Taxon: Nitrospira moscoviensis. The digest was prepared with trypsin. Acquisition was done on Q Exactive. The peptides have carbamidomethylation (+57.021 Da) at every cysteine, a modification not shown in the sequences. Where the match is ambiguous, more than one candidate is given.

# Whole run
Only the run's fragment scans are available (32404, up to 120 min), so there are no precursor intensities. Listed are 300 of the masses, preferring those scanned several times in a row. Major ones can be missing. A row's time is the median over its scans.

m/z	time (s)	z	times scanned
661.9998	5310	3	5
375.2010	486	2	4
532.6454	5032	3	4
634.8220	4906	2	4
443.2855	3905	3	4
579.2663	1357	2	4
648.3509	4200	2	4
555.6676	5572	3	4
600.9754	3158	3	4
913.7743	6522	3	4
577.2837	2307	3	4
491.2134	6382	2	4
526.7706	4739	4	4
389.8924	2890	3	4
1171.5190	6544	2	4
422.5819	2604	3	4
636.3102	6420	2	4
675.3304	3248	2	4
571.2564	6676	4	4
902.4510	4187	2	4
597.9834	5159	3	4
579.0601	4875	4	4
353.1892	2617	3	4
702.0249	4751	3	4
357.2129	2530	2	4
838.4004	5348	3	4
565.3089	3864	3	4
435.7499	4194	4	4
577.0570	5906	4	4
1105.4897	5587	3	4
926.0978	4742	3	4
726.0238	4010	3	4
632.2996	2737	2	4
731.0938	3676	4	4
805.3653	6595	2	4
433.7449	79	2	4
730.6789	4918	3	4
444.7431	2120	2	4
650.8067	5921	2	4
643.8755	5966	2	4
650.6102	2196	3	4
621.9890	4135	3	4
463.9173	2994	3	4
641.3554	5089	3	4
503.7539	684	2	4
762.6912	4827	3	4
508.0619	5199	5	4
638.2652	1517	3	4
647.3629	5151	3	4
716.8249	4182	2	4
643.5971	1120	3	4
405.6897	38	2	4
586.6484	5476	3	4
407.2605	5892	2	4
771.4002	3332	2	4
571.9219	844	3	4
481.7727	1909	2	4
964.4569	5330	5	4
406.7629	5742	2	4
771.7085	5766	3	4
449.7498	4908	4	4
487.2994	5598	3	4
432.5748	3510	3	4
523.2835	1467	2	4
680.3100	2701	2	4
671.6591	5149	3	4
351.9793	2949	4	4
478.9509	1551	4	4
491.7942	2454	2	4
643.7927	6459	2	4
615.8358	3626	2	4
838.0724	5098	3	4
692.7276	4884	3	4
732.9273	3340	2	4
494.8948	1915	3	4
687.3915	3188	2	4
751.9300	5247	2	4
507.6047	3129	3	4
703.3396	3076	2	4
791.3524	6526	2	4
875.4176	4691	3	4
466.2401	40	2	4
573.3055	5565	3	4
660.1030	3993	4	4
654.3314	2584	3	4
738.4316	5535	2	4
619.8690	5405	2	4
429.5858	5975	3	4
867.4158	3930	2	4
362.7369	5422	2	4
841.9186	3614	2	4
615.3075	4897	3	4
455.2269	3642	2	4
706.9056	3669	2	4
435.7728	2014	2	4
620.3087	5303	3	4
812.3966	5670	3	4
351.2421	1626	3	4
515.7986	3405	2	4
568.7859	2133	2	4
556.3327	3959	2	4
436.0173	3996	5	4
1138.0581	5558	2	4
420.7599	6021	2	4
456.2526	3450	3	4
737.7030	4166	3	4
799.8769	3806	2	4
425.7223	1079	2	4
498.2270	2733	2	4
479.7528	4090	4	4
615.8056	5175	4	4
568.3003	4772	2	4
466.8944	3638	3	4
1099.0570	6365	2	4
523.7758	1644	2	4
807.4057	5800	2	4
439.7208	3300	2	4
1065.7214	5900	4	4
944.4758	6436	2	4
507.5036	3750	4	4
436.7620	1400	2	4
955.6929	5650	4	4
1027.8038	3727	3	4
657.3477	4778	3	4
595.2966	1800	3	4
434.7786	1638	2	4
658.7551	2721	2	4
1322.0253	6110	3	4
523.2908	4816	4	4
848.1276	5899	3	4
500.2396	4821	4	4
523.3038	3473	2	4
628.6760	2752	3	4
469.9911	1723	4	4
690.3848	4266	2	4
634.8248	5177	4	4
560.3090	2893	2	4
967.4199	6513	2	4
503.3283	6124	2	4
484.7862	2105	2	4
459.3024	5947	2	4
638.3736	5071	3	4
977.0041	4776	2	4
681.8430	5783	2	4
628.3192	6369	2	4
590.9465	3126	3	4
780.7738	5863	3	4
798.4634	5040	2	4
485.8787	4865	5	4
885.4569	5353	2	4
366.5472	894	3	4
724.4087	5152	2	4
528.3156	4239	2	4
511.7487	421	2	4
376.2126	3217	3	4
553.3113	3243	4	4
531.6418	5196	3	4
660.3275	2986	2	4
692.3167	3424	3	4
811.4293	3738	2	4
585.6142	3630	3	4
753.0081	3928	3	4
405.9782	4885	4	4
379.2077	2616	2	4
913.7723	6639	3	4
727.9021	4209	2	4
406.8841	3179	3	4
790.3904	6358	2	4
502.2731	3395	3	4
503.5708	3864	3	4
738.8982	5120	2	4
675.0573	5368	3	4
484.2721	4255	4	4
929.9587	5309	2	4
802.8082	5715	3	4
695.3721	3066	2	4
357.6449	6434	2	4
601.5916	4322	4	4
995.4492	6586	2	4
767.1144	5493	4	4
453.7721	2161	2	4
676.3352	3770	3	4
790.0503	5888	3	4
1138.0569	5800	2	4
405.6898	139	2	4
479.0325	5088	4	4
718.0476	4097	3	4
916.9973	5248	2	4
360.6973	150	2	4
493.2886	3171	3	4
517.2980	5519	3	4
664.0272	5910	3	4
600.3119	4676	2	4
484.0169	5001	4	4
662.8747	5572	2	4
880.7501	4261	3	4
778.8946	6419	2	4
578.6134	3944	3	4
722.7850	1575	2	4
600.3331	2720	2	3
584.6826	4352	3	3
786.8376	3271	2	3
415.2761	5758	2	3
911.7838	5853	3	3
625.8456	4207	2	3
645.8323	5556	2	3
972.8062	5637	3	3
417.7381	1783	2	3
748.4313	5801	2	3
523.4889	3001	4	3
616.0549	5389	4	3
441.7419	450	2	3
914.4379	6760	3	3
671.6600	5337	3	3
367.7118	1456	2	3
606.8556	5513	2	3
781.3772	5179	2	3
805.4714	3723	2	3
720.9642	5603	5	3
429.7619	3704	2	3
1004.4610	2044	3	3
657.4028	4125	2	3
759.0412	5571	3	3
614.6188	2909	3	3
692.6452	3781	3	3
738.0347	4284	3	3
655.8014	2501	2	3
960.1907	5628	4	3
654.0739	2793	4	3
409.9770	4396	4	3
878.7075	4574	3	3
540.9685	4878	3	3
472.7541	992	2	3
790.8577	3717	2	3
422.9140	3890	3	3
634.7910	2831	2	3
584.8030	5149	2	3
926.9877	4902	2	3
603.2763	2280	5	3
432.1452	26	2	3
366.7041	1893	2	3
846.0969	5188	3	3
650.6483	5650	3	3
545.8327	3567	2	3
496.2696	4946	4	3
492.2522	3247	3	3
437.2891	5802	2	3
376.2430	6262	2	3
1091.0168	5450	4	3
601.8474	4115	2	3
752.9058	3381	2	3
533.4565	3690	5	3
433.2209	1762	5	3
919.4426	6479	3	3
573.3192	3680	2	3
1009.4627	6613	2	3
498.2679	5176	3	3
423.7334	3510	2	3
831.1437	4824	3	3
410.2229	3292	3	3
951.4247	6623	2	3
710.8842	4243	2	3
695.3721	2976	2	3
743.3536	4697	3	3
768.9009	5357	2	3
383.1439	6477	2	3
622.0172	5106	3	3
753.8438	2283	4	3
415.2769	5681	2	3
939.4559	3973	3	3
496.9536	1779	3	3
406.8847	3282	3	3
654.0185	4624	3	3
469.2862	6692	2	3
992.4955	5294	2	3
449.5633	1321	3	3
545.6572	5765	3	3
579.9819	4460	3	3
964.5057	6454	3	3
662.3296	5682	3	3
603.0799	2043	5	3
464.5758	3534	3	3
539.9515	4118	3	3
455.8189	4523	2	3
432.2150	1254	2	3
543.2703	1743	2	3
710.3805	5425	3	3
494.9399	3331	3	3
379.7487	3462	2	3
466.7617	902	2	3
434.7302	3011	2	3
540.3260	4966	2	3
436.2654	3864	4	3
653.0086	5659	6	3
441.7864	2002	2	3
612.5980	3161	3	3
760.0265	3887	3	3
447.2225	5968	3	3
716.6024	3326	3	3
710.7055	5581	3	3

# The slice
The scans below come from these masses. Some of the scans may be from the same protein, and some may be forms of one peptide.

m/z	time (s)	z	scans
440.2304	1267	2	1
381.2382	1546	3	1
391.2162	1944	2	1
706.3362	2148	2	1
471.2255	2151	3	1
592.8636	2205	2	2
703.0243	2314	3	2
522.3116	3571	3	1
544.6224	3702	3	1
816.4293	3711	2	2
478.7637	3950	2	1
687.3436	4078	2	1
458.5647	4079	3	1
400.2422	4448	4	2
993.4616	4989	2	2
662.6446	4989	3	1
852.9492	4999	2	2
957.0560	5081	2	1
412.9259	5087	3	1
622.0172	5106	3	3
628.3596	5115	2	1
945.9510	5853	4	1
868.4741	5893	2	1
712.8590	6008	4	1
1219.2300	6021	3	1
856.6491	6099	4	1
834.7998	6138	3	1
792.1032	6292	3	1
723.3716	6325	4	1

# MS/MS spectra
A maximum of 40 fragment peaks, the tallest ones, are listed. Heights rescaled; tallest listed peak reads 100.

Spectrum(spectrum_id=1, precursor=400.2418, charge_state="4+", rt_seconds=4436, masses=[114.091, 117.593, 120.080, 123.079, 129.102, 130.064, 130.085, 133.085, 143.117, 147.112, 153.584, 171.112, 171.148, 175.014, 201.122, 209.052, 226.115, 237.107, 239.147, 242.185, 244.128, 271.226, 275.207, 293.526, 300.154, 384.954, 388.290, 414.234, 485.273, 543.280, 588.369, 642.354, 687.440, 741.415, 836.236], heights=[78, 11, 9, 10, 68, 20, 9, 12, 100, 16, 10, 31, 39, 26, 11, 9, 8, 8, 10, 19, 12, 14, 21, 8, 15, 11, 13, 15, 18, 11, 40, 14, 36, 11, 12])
Putative peptide: GIDKAVEVVVAELKK (0.99)
From: Chaperonin GroEL (groEL, A0A0K2G9S5)
Peak assignments:
a2: 143.117
y1-H2O: 129.102
y5: 588.369
y6: 687.440
b2: 171.112
y2: 275.207
b5: 485.273
y1: 147.112
int AVE: 300.154
b4: 414.234
y3: 388.290
y1-NH3: 130.085

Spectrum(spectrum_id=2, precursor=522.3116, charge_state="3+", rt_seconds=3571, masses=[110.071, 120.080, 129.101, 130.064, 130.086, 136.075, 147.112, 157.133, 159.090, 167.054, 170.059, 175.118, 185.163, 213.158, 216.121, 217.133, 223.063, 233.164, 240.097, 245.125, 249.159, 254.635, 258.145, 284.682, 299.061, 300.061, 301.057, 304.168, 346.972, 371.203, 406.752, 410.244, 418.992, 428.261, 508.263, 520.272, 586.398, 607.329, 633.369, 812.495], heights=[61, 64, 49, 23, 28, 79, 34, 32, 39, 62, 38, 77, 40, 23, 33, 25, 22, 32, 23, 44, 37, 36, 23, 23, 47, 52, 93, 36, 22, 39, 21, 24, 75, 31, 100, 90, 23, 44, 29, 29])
Putative peptide: RVDHVIVILPFEK (0.99)
From: Lipid-A-disaccharide synthase (lpxB, A0A0K2GG48)
Peak assignments:
b4: 508.263
y4: 520.272
b2-NH3^2: 120.080
imm. H: 110.071
y1-H2O: 129.101
b5: 607.329
b3: 371.203
b4^2: 254.635
b5^2: 304.168
y1: 147.112
y1-NH3: 130.086
b7^2: 410.244
y2-H2O: 258.145

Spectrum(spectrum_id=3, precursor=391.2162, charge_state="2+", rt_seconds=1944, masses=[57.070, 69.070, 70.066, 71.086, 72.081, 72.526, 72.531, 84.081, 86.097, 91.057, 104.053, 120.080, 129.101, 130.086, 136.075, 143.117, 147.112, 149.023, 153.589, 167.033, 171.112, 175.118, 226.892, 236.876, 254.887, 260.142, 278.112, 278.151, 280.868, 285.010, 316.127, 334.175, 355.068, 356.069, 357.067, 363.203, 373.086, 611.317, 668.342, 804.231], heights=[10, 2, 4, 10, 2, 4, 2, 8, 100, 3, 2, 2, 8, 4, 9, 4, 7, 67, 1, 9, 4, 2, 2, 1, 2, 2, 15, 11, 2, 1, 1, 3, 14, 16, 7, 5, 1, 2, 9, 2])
Putative peptide: LGGYLMK (0.98)
From: Putative NHL repeat protein (NITMOv2_1342, A0A0K2G9Z7)
Peak assignments:
imm. L/I: 86.097
int GGY: 278.112
y2: 278.151
imm. Y: 136.075
y6: 668.342
imm. K-NH3: 84.081
y1-H2O: 129.101
y1: 147.112
a2: 143.117
y1-NH3: 130.086
b2: 171.112
int GYL: 334.175
y2-H2O: 260.142
imm. M: 104.053
y5: 611.317

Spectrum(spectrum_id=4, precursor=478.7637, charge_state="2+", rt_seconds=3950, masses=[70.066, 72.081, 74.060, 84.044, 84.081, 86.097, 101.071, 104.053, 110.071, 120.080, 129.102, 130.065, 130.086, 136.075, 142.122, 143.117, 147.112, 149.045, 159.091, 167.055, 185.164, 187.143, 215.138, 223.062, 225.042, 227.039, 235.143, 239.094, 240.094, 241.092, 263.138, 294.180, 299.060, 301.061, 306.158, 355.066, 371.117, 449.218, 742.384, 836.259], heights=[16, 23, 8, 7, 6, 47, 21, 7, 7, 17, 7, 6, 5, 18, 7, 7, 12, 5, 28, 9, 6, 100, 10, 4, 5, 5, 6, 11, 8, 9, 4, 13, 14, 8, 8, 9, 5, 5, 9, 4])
Putative peptide: TIYVWFK (0.95)
From: Putative NHL repeat protein (NITMOv2_1342, A0A0K2G9Z7)
Peak assignments:
a2: 187.143
imm. L/I: 86.097
imm. W: 159.091
imm. V: 72.081
imm. Y: 136.075
imm. F: 120.080
y2: 294.180
y1: 147.112
b2: 215.138
y5: 742.384
a1: 74.060
y1-H2O: 129.102
imm. K-NH3: 84.081
int YV-CO: 235.143
y1-NH3: 130.086
int YVW: 449.218
int YV: 263.138

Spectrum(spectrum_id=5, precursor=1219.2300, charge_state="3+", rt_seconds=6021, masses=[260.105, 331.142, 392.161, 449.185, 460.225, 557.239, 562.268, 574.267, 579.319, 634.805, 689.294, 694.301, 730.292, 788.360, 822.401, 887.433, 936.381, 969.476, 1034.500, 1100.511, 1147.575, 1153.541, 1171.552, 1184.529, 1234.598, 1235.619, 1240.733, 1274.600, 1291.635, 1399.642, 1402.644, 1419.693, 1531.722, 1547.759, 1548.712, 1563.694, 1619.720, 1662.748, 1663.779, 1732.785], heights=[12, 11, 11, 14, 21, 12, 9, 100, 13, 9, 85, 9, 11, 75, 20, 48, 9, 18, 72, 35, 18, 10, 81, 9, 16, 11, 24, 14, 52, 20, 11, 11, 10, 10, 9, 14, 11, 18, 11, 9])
Putative peptide: GASLLHGGEFMAPMYGLCVDQQGSLFVVDNGNNR isolated at M+2 (0.95)
From: Putative NHL repeat protein (NITMOv2_1342, A0A0K2G9Z7)
Peak assignments:
y5: 574.267
y6: 689.294
b12: 1171.552
y7: 788.360
y9: 1034.500
y12: 1291.635
y8: 887.433
b11: 1100.511
y4: 460.225
b9: 822.401
b14: 1399.642
y10: 1147.575
b10: 969.476
y11: 1234.598
y12-NH3: 1274.600
int PMYG: 449.185
b6: 579.319
int CV: 260.105
y5-NH3: 557.239
y13: 1419.693
int GLC: 331.142
y13-NH3: 1402.644
int PMY: 392.161
b16: 1619.720
b12-H2O: 1153.541
b29-H2O^2: 1531.722
y14: 1547.759
int PMYGL: 562.268
y21-H2O^2: 1184.529
b13^2: 634.805

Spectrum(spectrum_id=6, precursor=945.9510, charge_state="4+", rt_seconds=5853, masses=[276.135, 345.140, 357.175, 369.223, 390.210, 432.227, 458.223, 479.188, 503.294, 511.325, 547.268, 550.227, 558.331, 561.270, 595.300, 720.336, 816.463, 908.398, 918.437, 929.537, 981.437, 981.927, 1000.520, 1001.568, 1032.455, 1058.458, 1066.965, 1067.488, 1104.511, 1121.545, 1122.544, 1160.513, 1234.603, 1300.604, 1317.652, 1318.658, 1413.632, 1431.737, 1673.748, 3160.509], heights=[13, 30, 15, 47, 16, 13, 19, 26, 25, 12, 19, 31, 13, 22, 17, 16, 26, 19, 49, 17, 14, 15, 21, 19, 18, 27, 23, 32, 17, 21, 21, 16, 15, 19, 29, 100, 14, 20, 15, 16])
Putative peptide: VQKFDNAGNFIILWGNFGAANAN(+0.98)FHNPTGIACDGK isolated at M+1 (0.40); alternatively VQKFDNAGNFIILWGNFGAAN(+0.98)ANFHNPTGIACDGK isolated at M+1 (0.40); alternatively VQKFDNAGNFIILWGN(+0.98)FGAANANFHNPTGIACDGK isolated at M+1 (0.10); alternatively VQKFDNAGNFIILWGNFGAANANFHN(+0.98)PTGIACDGK isolated at M+1 (0.05)
From: Putative NHL repeat protein (NITMOv2_1342, A0A0K2G9Z7)
Peak assignments (best match):
y9: 918.437
y21^2: 1067.488
y5: 550.227
y21-H2O^2: 1058.458
y4: 479.188
b4: 503.294
b10^2: 561.270
b10 M+1: 1122.544
b10: 1121.545
y18^2: 908.398
b10-NH3: 1104.511
y22^2: 1160.513
y7: 720.336
y19^2: 981.927
b11: 1234.603
y13-H2O: 1413.632
int FGA: 276.135

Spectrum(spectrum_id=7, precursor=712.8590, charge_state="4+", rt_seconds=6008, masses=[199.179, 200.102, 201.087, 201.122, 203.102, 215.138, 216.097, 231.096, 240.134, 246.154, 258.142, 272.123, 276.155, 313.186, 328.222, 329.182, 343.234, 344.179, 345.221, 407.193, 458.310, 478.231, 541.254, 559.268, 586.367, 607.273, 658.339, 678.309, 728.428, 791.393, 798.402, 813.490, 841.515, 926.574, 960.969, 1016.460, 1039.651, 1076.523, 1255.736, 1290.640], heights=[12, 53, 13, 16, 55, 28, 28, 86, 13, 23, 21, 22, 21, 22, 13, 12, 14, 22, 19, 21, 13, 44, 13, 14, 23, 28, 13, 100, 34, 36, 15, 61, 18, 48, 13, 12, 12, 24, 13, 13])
Putative peptide: TEISQVGTISANNDKTIGDLIAEAMEK (0.90)
From: Chaperonin GroEL (groEL, A0A0K2G9S5)
Peak assignments:
y6: 678.309
b2: 231.096
a2: 203.102
y4: 478.231
y7: 791.393
int SQ: 216.097
y5: 607.273
int TI: 215.138
y10: 1076.523
int AEA: 272.123
b3: 344.179
y2-H2O: 258.142
y3: 407.193
y2: 276.155
int IS: 201.122
b8-H2O: 798.402
int KTI: 343.234
b5: 559.268
int AE: 201.087
b5-H2O: 541.254
b6: 658.339
int ISQ: 329.182
Another precursor seems to contribute: AQLAAAGNALDTLLVQQIVAR, charge 3, m/z 712.74; its peaks: b2 200.102, y2 246.154, b3 313.186, y3 345.221, y4 458.310, y5 586.367, y7 813.490, y8 926.574, y9 1039.651, y11 1255.736

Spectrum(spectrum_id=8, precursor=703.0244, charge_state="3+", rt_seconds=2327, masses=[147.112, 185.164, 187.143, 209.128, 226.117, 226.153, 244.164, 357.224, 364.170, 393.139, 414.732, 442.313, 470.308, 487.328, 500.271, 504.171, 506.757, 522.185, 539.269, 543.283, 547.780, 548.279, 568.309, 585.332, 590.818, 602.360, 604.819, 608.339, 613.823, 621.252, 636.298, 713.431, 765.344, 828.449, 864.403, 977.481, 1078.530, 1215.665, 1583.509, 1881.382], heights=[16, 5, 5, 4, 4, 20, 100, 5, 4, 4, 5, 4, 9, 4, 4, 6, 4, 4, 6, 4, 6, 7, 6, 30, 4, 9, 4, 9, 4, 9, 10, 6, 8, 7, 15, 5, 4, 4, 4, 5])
Putative peptide: RVTIDKDNSTIVEGYGDPK (0.99)
From: Chaperonin GroEL (groEL, A0A0K2G9S5)
Peak assignments:
y2: 244.164
b5: 585.332
y2-H2O: 226.153
y1: 147.112
y8: 864.403
y6: 636.298
b4: 470.308
y7: 765.344
b7: 828.449
b6: 713.431
b5-NH3: 568.309
b7^2: 414.732
y9: 977.481
b3: 357.224
y10: 1078.530
int GYGD: 393.139
b9-NH3^2: 506.757
a4: 442.313
b11-NH3^2: 613.823

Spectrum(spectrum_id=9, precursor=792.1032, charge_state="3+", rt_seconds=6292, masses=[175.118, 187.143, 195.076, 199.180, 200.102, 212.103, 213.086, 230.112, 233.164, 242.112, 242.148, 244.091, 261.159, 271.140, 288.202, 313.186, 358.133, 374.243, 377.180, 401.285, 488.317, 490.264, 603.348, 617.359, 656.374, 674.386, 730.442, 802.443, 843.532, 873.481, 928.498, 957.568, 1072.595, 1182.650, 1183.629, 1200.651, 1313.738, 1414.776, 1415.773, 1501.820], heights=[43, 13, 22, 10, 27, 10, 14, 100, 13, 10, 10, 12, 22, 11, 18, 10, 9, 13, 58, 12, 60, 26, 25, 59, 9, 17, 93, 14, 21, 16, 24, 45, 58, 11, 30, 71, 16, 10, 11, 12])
Putative peptide: TQFLLAQASTIQDNLLESLLR (0.99)
From: Lipid-A-disaccharide synthase (lpxB, A0A0K2GG48)
Peak assignments:
b2: 230.112
y6: 730.442
y10: 1200.651
y4: 488.317
y5: 617.359
y9: 1072.595
b3: 377.180
y8: 957.568
y1: 175.118
y10-NH3: 1183.629
int AQ: 200.102
b4: 490.264
b5: 603.348
int FL: 261.159
y7: 843.532
y2: 288.202
b6: 674.386
b8: 873.481
y11: 1313.738
b2-NH3: 213.086
b7: 802.443
int FLL: 374.243
int FL-CO: 233.164
y13: 1501.820
y3: 401.285
int QD: 244.091
y10-H2O: 1182.650
int AQA: 271.140
y12 M+1: 1415.773
int LAQ: 313.186
y12: 1414.776
int IQ: 242.148
b2-H2O: 212.103
b6-H2O: 656.374
int QDN: 358.133

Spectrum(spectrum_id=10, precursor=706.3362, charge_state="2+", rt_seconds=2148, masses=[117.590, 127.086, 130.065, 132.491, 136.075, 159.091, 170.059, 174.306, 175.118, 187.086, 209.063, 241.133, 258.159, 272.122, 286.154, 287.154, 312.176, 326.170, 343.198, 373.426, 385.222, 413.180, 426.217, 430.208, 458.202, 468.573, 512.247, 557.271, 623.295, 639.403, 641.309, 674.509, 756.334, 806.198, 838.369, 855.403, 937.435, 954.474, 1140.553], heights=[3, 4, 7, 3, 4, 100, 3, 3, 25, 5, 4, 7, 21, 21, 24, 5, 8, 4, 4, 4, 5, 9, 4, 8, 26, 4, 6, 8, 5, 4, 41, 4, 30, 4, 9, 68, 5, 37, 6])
Putative peptide: GDVWVVDTNNHR (0.99)
From: Putative NHL repeat protein (NITMOv2_1342, A0A0K2G9Z7)
Peak assignments:
imm. W: 159.091
y7: 855.403
y5: 641.309
y8: 954.474
y6: 756.334
b4: 458.202
y1: 175.118
int VW: 286.154
int VW-CO: 258.159
b3: 272.122
y7-NH3: 838.369
a4: 430.208
b5: 557.271
y2: 312.176
y9: 1140.553
int VWV: 385.222
y8-NH3: 937.435
y5-H2O: 623.295
y3: 426.217

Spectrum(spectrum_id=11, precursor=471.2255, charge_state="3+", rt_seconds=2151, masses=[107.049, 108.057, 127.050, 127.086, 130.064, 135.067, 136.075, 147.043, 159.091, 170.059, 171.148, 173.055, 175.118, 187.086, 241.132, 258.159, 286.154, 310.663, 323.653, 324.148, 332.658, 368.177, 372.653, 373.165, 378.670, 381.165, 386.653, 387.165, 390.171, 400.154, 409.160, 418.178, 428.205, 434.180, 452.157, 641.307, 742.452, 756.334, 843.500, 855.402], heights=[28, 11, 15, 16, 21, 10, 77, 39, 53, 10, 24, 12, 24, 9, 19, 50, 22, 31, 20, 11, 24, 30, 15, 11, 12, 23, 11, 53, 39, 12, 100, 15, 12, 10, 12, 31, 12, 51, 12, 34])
The same neutral mass as scan 10, in a different charge state and at about the same time. Shared peaks include scan 10's y1, y5, y6 and y7.
Putative peptide: GDVWVVDTNNHR (0.90)
From: Putative NHL repeat protein (NITMOv2_1342, A0A0K2G9Z7)
Peak assignments:
imm. W: 159.091
y6: 756.334
y7: 855.402
y5: 641.307
y1: 175.118
y6^2: 378.670
y7^2: 428.205
b2: 173.055

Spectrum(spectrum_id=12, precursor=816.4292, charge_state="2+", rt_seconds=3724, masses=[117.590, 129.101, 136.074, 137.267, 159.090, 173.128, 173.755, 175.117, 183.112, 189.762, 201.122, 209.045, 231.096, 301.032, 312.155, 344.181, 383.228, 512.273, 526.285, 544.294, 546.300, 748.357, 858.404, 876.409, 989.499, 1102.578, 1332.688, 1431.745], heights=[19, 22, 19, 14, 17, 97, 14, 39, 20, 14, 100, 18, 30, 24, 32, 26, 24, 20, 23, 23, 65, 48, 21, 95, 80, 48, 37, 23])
Putative peptide: TVVTELIQSDATAQR (0.99)
From: Lipid-A-disaccharide synthase (lpxB, A0A0K2GG48)
Peak assignments:
b2: 201.122
a2: 173.128
y8: 876.409
y9: 989.499
y5: 546.300
y7: 748.357
y10: 1102.578
y1: 175.117
y12: 1332.688
int TE: 231.096
int TEL: 344.181
b4-H2O: 383.228
y13: 1431.745
y8-H2O: 858.404
b2-H2O: 183.112
b5-H2O: 512.273

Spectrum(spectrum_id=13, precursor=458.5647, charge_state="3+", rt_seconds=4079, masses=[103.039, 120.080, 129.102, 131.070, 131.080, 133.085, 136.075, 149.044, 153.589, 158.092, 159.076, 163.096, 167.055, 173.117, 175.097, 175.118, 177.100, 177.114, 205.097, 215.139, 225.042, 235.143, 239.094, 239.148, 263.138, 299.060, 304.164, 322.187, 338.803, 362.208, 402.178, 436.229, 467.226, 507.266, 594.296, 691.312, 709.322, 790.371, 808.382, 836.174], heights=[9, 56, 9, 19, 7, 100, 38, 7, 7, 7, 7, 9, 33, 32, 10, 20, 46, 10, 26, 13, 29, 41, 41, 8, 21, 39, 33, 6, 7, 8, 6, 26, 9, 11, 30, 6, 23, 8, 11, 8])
Putative peptide: GFVYVVDSANFR (0.99)
From: Putative NHL repeat protein (NITMOv2_1342, A0A0K2G9Z7)
Peak assignments:
imm. F: 120.080
a2: 177.100
int VY-CO: 235.143
imm. Y: 136.075
b3: 304.164
y5: 594.296
b2: 205.097
y3: 436.229
y6: 709.322
int VY: 263.138
y1: 175.118
y4: 507.266
y7: 808.382
b4: 467.226
int VYV: 362.208
y7-H2O: 790.371
y1-NH3: 158.092
int SA-CO: 131.080
int SA: 159.076
y2: 322.187
y6-H2O: 691.312

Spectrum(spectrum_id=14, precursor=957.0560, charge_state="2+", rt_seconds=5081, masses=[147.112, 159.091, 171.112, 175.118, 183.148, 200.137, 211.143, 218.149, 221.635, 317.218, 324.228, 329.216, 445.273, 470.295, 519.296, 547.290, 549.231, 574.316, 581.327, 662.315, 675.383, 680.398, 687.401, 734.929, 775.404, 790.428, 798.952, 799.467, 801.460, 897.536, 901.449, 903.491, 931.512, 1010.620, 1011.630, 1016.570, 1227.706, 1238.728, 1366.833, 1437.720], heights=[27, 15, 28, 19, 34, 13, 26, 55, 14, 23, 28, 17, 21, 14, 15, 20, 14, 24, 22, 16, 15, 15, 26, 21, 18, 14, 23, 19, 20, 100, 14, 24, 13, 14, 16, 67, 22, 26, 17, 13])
Putative peptide: KISSMKDLLPILEQVAK (0.99)
From: Chaperonin GroEL (groEL, A0A0K2G9S5)
Peak assignments:
y8: 897.536
b9: 1016.570
y2: 218.149
int LP-CO: 183.148
int VA: 171.112
int LLP: 324.228
y1: 147.112
y11: 1238.728
int LP: 211.143
y6: 687.401
y5: 574.316
b8: 903.491
y3: 317.218
b14^2: 798.952
int PILEQ: 581.327
b13^2: 734.929
y4: 445.273
b5: 547.290
y12: 1366.833
b3: 329.216
y9 M+1: 1011.630
b6: 675.383
a5: 519.296
int PILEQV: 680.398
y9: 1010.620
int KDLL: 470.295
y2-H2O: 200.137

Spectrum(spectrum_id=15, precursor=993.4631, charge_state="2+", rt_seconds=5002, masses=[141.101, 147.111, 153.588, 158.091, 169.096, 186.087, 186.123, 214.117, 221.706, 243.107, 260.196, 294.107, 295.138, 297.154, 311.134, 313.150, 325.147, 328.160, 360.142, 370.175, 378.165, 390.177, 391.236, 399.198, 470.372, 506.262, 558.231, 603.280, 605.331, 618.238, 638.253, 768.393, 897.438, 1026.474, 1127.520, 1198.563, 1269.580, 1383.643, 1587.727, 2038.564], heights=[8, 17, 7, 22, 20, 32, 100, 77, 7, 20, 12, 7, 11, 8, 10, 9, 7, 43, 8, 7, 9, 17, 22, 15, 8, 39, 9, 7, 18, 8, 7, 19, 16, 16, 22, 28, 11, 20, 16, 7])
Putative peptide: NVNAGFNAATEEYVDMIK (0.99)
From: Chaperonin GroEL (groEL, A0A0K2G9S5)
Peak assignments:
a2: 186.123
b2: 214.117
b3: 328.160
y4: 506.262
int NA: 186.087
y10: 1198.563
y3: 391.236
y9: 1127.520
int NA-CO: 158.091
y12: 1383.643
int NAG: 243.107
y6: 768.393
y5: 605.331
y1: 147.111
int NAGF: 390.177
y8: 1026.474
y14: 1587.727
y7: 897.438
b4: 399.198
y2: 260.196
b3-NH3: 311.134
int YVD: 378.165
b6: 603.280

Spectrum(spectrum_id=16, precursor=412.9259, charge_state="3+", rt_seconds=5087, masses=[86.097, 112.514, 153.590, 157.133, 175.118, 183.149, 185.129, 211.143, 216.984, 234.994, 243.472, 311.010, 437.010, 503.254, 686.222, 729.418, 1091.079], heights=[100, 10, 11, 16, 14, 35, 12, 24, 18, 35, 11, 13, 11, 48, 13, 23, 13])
Putative peptide: ALLPILLGAAER (0.90)
From: Lipid-A-disaccharide synthase (lpxB, A0A0K2GG48)
Peak assignments:
imm. L/I: 86.097
y5: 503.254
int LP-CO: 183.149
int LP: 211.143
y7: 729.418
a2: 157.133
y1: 175.118
b2: 185.129

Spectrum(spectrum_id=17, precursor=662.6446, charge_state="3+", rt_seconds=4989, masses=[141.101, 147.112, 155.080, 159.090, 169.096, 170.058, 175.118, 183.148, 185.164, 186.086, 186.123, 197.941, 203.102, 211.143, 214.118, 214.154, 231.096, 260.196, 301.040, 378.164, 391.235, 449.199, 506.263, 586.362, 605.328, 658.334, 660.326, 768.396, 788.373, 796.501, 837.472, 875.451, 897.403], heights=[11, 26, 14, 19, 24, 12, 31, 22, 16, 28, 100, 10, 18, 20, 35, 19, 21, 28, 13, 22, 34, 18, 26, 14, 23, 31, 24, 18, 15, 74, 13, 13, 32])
The same neutral mass as scan 15, at another charge and at about the same time. Shared peaks include scan 15's b2, y1, y2, y3, y4, y5 and y6.
Putative peptide: NVNAGFNAATEEYVDMIK (0.90)
From: Chaperonin GroEL (groEL, A0A0K2G9S5)
Peak assignments:
a2: 186.123
b2: 214.118
y3: 391.235
y2: 260.196
y4: 506.263
y1: 147.112
y5: 605.328
int YVD: 378.164
y6: 768.396
b8: 788.373

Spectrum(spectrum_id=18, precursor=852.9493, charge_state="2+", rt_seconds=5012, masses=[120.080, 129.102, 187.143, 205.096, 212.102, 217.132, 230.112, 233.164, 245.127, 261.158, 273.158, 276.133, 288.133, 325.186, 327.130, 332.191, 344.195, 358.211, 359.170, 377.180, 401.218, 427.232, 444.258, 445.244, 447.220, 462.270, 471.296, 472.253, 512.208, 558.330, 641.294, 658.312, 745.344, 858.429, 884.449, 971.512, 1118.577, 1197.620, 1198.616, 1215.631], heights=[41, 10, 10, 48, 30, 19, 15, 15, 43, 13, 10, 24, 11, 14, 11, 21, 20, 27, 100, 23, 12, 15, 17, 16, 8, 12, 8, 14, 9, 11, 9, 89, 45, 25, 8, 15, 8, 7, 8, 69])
Putative peptide: FGATIPFILSPNDGQK (0.99)
From: Putative NHL repeat protein (NITMOv2_1342, A0A0K2G9Z7)
Peak assignments:
b4-H2O: 359.170
y6: 658.312
y11: 1215.631
b2: 205.096
y7: 745.344
int PF: 245.127
imm. F: 120.080
int PN: 212.102
int IPF: 358.211
y8: 858.429
b3: 276.133
b4: 377.180
y3: 332.191
int PF-CO: 217.132
int FI-CO: 233.164
int GAT: 230.112
y9: 971.512
b5-H2O: 472.253
int FI: 261.158
int PND: 327.130
int PFILS: 558.330
y1-H2O: 129.102
int PNDGQ: 512.208
y11-H2O M+1: 1198.616
y4: 447.220
int IPFI: 471.296
y10: 1118.577
y11-H2O: 1197.620

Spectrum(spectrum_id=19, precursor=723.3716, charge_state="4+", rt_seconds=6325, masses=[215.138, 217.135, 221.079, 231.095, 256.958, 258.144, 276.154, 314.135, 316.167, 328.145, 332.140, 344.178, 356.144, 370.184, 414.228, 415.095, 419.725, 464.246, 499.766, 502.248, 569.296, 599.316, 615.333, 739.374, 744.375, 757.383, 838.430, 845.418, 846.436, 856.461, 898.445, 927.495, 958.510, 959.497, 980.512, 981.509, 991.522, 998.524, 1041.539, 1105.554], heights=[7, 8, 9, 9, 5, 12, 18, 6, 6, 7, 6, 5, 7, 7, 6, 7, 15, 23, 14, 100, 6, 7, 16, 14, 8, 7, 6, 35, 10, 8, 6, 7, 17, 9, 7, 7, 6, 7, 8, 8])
Putative peptide: TALQNAASVAALMLTTEVM(+15.99)ITEIPEEK (0.75); alternatively TALQNAASVAALM(+15.99)LTTEVMITEIPEEK (0.20)
Positional isomers that this scan does not fully resolve.
From: Chaperonin GroEL (groEL, A0A0K2G9S5)
Peak assignments (best match):
y4: 502.248
y7: 845.418
y2: 276.154
y8: 958.510
y5: 615.333
b8-H2O: 739.374
y2-H2O: 258.144
int TE: 231.095
y6: 744.375
y9: 1105.554
b9: 856.461
y9-CH4SO: 1041.539
b11-NH3: 981.509
b11: 998.524
b6: 599.316
int LT: 215.138
b11-H2O: 980.512
int PEE: 356.144
b10: 927.495
b8: 757.383
int ALM: 316.167
b9-H2O: 838.430
b4: 414.228

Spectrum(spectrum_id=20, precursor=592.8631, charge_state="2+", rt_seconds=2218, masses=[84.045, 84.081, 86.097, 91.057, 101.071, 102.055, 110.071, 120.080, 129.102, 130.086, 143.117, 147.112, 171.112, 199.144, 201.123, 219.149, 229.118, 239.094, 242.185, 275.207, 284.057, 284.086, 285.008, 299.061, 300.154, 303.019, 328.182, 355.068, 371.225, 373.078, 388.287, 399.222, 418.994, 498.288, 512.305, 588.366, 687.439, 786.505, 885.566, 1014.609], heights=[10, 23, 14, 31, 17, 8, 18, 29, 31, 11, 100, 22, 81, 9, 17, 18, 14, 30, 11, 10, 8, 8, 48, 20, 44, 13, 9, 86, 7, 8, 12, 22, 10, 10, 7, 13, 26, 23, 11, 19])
Against scan 1, the neutral mass is about 413.23 Da lighter. Recurring here: scan 1's y1, y2, y3, y5 and y6.
Putative peptide: AVEVVVAELKK (0.99)
From: Chaperonin GroEL (groEL, A0A0K2G9S5)
Peak assignments:
a2: 143.117
b2: 171.112
b3: 300.154
y1-H2O: 129.102
y6: 687.439
imm. K-NH3: 84.081
y7: 786.505
y1: 147.112
b4: 399.222
y9: 1014.609
int VE-CO: 201.123
int VE: 229.118
imm. L/I: 86.097
y5: 588.366
y3: 388.287
y8: 885.566
int LK: 242.185
y1-NH3: 130.086
b5: 498.288
y2: 275.207
imm. E-H2O: 84.045
int VV: 199.144
int VEV: 328.182
imm. E: 102.055
a4: 371.225

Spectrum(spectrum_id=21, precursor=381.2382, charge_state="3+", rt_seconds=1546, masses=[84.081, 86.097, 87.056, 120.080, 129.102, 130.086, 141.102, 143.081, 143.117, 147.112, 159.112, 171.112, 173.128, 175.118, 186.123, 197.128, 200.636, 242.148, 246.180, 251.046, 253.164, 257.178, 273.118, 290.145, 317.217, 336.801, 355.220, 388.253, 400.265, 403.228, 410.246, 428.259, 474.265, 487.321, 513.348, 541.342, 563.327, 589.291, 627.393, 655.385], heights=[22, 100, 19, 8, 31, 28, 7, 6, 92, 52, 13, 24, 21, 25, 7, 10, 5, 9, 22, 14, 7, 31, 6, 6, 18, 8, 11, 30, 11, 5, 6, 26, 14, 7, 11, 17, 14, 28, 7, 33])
Putative peptide: LRGTLNVAAVK (0.99)
From: Chaperonin GroEL (groEL, A0A0K2G9S5)
Peak assignments:
imm. L/I: 86.097
int VA-CO: 143.117
y1: 147.112
b6: 655.385
y1-H2O: 129.102
y4: 388.253
y1-NH3: 130.086
b4: 428.259
int VA: 171.112
y2: 246.180
imm. K-NH3: 84.081
imm. N: 87.056
y3: 317.217
b5: 541.342
y3^2: 159.112
a5: 513.348
a4: 400.265
int VAA: 242.148
b2-NH3: 253.164
a6: 627.393
y5: 487.321
int AA: 143.081
b4-H2O: 410.246

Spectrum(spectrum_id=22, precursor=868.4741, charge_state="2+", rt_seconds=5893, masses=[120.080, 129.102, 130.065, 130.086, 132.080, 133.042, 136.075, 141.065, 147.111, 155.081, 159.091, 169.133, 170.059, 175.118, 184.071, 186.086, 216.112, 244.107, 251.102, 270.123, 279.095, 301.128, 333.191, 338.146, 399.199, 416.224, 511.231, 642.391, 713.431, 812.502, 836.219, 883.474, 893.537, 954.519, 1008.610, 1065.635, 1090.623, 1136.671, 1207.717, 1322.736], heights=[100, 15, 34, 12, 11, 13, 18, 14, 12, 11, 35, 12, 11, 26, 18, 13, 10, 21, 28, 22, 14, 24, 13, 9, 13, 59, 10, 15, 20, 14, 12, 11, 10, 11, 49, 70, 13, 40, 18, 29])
Putative peptide: GWGLDAAGPVVALLPGSR (0.99)
From: Lipid-A-disaccharide synthase (lpxB, A0A0K2GG48)
Peak assignments:
y11: 1065.635
y4: 416.224
y10: 1008.610
y12: 1136.671
imm. W: 159.091
y14: 1322.736
y1: 175.118
b3: 301.128
b2: 244.107
y7: 713.431
y13: 1207.717
y6: 642.391
y8: 812.502
y4-NH3: 399.199
int GP: 155.081
a2: 216.112
b5-H2O: 511.231

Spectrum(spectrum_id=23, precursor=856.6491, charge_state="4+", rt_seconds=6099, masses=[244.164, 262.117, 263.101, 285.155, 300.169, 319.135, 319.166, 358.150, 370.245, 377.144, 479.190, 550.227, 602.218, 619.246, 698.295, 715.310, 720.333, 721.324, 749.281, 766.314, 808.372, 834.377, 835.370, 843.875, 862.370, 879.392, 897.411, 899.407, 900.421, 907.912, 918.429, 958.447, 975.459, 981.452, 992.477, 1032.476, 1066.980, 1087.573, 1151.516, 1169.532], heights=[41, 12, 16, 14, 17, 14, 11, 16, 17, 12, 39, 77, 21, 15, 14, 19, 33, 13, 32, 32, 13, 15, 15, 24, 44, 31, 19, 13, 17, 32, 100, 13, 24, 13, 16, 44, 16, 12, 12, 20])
Putative peptide: FDNAGNFIILWGNFGAANANFHNPTGIACDGK (0.99)
From: Putative NHL repeat protein (NITMOv2_1342, A0A0K2G9Z7)
Peak assignments:
y9: 918.429
y5: 550.227
b8-NH3: 862.370
y10: 1032.476
y4: 479.190
y7: 720.333
b7-NH3: 749.281
y18^2: 907.912
b7: 766.314
b8: 879.392
b9-NH3: 975.459
y16^2: 843.875
b6-NH3: 602.218
y11: 1169.532
int LW: 300.169
y9-H2O: 900.421
int WGN: 358.150
b2: 263.101
b9: 992.477
y21^2: 1066.980
y16-NH3^2: 835.370
b6: 619.246
y15^2: 808.372
y18-NH3^2: 899.407
y19^2: 981.452
y11-H2O: 1151.516
b3: 377.144
int NF: 262.117

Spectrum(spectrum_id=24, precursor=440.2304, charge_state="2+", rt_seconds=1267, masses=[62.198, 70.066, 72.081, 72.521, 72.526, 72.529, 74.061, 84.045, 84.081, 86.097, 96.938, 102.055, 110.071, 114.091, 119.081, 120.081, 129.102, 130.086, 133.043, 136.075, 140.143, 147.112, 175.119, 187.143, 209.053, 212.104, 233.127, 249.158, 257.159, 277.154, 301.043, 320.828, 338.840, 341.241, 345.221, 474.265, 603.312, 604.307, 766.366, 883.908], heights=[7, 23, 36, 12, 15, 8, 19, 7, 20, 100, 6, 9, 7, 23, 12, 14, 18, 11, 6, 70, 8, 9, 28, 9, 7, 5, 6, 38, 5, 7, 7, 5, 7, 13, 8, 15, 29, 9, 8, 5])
Putative peptide: LYEEAVR (0.98)
From: Lipid-A-disaccharide synthase (lpxB, A0A0K2GG48)
Peak assignments:
imm. L/I: 86.097
imm. Y: 136.075
a2: 249.158
imm. V: 72.081
y5: 603.312
y1: 175.119
y4: 474.265
imm. E: 102.055
y6: 766.366
y3: 345.221
imm. E-H2O: 84.045
b2: 277.154
y2-NH3: 257.159

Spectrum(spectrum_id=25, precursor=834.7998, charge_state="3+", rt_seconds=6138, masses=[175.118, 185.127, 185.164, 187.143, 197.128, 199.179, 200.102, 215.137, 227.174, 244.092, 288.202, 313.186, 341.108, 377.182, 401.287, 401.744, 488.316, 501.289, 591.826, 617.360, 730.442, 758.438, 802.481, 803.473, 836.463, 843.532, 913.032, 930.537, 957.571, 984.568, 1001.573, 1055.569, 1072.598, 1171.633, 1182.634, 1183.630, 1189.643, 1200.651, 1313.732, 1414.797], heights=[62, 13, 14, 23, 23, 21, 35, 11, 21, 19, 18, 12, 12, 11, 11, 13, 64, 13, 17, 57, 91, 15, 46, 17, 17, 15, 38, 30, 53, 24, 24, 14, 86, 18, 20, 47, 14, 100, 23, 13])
Against scan 9, the neutral mass is about 128.09 Da heavier. Recurring here: that scan's y5, y6, y7, y8, y9, y10, y11 and y12. Moved by the same mass: that scan's b6 to 802.481 (b7 here), b7 to 930.537 (b8 here), b8 to 1001.573 (b9 here).
Putative peptide: KTQFLLAQASTIQDNLLESLLR (0.99)
From: Lipid-A-disaccharide synthase (lpxB, A0A0K2GG48)
Peak assignments:
y10: 1200.651
y6: 730.442
y9: 1072.598
y4: 488.316
y1: 175.118
y5: 617.360
y8: 957.571
y10-NH3: 1183.630
b7: 802.481
int AQ: 200.102
b8: 930.537
b9: 1001.573
int TI-H2O: 197.128
int TI-CO: 187.143
y11: 1313.732
int LL: 227.174
int LL-CO: 199.179
y10-H2O: 1182.634
int QD: 244.092
y2: 288.202
b11-H2O: 1171.633
y10-H2O^2: 591.826
y7: 843.532
y9-NH3: 1055.569
b11: 1189.643
b7^2: 401.744
y12: 1414.797
int LA: 185.127
b9^2: 501.289
int LAQ: 313.186
y3: 401.287
int TI: 215.137
int TQF: 377.182

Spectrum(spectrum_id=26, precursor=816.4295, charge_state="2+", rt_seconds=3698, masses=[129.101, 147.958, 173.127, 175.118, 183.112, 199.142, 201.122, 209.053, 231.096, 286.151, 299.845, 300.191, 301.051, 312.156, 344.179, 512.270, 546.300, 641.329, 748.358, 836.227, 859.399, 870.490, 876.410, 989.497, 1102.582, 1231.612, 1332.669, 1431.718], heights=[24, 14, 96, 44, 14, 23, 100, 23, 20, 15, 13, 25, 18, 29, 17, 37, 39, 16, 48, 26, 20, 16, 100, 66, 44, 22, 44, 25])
The same precursor as scan 12 and at about the same time. Recurring here: scan 12's y1, y5, y7, y8, y9, y10, y12 and y13.
Putative peptide: TVVTELIQSDATAQR (0.99)
From: Lipid-A-disaccharide synthase (lpxB, A0A0K2GG48)
Peak assignments:
b2: 201.122
y8: 876.410
a2: 173.127
y9: 989.497
y7: 748.358
y12: 1332.669
y1: 175.118
y10: 1102.582
y5: 546.300
b5-H2O: 512.270
y13: 1431.718
b3: 300.191
int VV: 199.142
y11: 1231.612
y8-NH3: 859.399
int TE: 231.096
int TEL: 344.179
y2-NH3: 286.151
b2-H2O: 183.112

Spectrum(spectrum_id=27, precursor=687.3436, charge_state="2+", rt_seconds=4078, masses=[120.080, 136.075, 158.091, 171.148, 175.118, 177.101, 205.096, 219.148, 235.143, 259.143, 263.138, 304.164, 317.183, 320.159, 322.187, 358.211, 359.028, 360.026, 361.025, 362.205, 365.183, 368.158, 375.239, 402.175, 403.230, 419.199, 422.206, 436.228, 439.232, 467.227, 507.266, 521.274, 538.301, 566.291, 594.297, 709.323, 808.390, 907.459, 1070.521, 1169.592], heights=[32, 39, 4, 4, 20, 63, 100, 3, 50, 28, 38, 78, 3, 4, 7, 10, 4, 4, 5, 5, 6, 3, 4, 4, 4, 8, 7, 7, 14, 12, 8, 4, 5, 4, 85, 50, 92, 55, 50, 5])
The same neutral mass as scan 13, in a different charge state and at about the same time. Shared peaks include scan 13's b4, y1, y2, y3, y4, y5, y6 and y7.
Putative peptide: GFVYVVDSANFR (0.99)
From: Putative NHL repeat protein (NITMOv2_1342, A0A0K2G9Z7)
Peak assignments:
b2: 205.096
y7: 808.390
y5: 594.297
b3: 304.164
a2: 177.101
y8: 907.459
y9: 1070.521
y6: 709.323
int VY-CO: 235.143
imm. Y: 136.075
int VY: 263.138
imm. F: 120.080
y1: 175.118
a4: 439.232
b4: 467.227
y4: 507.266
y3-NH3: 419.199
y2: 322.187
y3: 436.228
y10: 1169.592
int VYV: 362.205
a5: 538.301
y1-NH3: 158.091
b5: 566.291

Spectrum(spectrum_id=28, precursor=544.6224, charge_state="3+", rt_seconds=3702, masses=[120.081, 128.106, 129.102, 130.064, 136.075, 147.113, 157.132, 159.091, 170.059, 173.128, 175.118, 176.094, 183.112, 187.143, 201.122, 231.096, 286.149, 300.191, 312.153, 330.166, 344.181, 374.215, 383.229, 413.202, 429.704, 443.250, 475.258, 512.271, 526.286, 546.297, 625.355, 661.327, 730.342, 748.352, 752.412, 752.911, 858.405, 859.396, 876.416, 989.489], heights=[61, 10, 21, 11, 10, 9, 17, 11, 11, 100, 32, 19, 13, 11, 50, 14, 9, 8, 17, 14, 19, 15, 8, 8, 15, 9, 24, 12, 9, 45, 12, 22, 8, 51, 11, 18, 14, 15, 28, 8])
Same neutral mass as scan 26, at another charge and at about the same time. Shared peaks include scan 26's b2, b3, y1, y5, y7, y8 and y9.
Putative peptide: TVVTELIQSDATAQR (0.99)
From: Lipid-A-disaccharide synthase (lpxB, A0A0K2GG48)
Peak assignments:
a2: 173.128
y7: 748.352
b2: 201.122
y5: 546.297
y1: 175.118
y8: 876.416
y4: 475.258
y6: 661.327
int TEL: 344.181
int VTE-H2O: 312.153
y8-NH3: 859.396
y8-H2O^2: 429.704
y3: 374.215
y8-H2O: 858.405
int VTE: 330.166
int TE: 231.096
b2-H2O: 183.112
b5-H2O: 512.271
b6-H2O: 625.355
int VTEL: 443.250
y2-NH3: 286.149
b3: 300.191
y7-H2O: 730.342
b4-H2O: 383.229
y9: 989.489

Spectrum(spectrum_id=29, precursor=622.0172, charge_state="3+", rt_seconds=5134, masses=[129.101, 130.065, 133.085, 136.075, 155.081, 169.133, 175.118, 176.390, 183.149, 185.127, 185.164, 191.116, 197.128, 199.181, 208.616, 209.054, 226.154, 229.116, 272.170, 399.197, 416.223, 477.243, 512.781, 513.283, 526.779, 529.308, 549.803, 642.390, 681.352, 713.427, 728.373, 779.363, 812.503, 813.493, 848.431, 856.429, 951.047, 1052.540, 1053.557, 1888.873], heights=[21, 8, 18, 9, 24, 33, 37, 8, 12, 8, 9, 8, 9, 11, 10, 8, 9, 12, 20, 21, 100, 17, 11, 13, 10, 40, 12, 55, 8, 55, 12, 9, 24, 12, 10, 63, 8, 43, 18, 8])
Against scan 22, this peptide measures about 128.10 Da heavier. Recurring here: scan 22's y1, y4, y6, y7 and y8.
Putative peptide: KGWGLDAAGPVVALLPGSR (0.99)
From: Lipid-A-disaccharide synthase (lpxB, A0A0K2GG48)
Peak assignments:
y4: 416.223
b9: 856.429
y6: 642.390
y7: 713.427
b11: 1052.540
y5: 529.308
y1: 175.118
int PV-CO: 169.133
int GP: 155.081
y8: 812.503
y4-NH3: 399.197
b10^2: 477.243
int LD: 229.116
b7: 728.373
y4^2: 208.616
b11^2: 526.779
int PV: 197.128
int AL: 185.127

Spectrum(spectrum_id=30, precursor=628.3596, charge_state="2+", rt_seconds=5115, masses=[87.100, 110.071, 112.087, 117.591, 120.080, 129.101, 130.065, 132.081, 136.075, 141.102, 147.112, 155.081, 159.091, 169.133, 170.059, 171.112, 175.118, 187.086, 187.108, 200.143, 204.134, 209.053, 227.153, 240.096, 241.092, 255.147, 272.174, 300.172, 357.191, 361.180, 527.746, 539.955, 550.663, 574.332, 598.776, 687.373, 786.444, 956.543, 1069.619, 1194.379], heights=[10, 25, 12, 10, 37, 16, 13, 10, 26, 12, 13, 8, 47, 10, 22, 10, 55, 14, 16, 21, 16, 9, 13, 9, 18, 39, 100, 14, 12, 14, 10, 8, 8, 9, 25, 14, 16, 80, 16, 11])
Putative peptide: WIGLVNLVADR (0.99)
From: Lipid-A-disaccharide synthase (lpxB, A0A0K2GG48)
Peak assignments:
a2: 272.174
y9: 956.543
y1: 175.118
imm. W: 159.091
y10: 1069.619
y7: 786.444
b2: 300.172
y3: 361.180
y6: 687.373
b3: 357.191
imm. R-NH3: 112.087
int IG: 171.112

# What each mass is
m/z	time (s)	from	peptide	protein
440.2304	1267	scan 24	LYEEAVR	lpxB
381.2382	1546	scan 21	LRGTLNVAAVK	groEL
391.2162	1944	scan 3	LGGYLMK	Putative NHL repeat protein (A0A0K2G9Z7)
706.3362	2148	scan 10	GDVWVVDTNNHR	Putative NHL repeat protein (A0A0K2G9Z7)
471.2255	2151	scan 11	GDVWVVDTNNHR	Putative NHL repeat protein (A0A0K2G9Z7)
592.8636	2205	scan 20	AVEVVVAELKK	groEL
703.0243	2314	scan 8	RVTIDKDNSTIVEGYGDPK	groEL
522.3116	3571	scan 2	RVDHVIVILPFEK	lpxB
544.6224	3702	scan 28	TVVTELIQSDATAQR	lpxB
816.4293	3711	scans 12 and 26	TVVTELIQSDATAQR	lpxB
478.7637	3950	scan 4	TIYVWFK	Putative NHL repeat protein (A0A0K2G9Z7)
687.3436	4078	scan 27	GFVYVVDSANFR	Putative NHL repeat protein (A0A0K2G9Z7)
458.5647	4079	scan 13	GFVYVVDSANFR	Putative NHL repeat protein (A0A0K2G9Z7)
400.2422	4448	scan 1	GIDKAVEVVVAELKK	groEL
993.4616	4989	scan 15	NVNAGFNAATEEYVDMIK	groEL
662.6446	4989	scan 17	NVNAGFNAATEEYVDMIK	groEL
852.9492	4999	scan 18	FGATIPFILSPNDGQK	Putative NHL repeat protein (A0A0K2G9Z7)
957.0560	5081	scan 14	KISSMKDLLPILEQVAK	groEL
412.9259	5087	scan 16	ALLPILLGAAER	lpxB
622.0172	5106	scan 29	KGWGLDAAGPVVALLPGSR	lpxB
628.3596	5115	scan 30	WIGLVNLVADR	lpxB
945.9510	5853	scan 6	VQKFDNAGNFIILWGNFGAANAN(+0.98)FHNPTGIACDGK isolated at M+1 (uncertain)	Putative NHL repeat protein (A0A0K2G9Z7)
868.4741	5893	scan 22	GWGLDAAGPVVALLPGSR	lpxB
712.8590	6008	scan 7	TEISQVGTISANNDKTIGDLIAEAMEK	groEL
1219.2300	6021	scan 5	GASLLHGGEFMAPMYGLCVDQQGSLFVVDNGNNR isolated at M+2	Putative NHL repeat protein (A0A0K2G9Z7)
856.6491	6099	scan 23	FDNAGNFIILWGNFGAANANFHNPTGIACDGK	Putative NHL repeat protein (A0A0K2G9Z7)
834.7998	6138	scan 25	KTQFLLAQASTIQDNLLESLLR	lpxB
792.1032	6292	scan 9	TQFLLAQASTIQDNLLESLLR	lpxB
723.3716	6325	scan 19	TALQNAASVAALMLTTEVM(+15.99)ITEIPEEK (site uncertain)	groEL

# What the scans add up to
- Scans 1, 7, 8, 14, 15, 17, 19, 20 and 21: 8 peptides of Chaperonin GroEL (groEL, A0A0K2G9S5). These scans cover residues 118-132, 141-167, 225-241, 266-276, 321-339, 472-489 and 501-527 of its 545 residues.
- Scans 2, 9, 12, 16, 22, 24, 25, 26, 28, 29 and 30: 9 peptides of Lipid-A-disaccharide synthase (lpxB, A0A0K2GG48). These scans cover residues 133-145, 177-195, 201-212, 219-240 and 303-335 of its 376 residues.
- Scans 3, 4, 5, 6, 10, 11, 13, 18, 23 and 27: 8 peptides of Putative NHL repeat protein (NITMOv2_1342, A0A0K2G9Z7). These scans cover residues 616-638, 671-751, 759-765 and 789-800 of its 989 residues.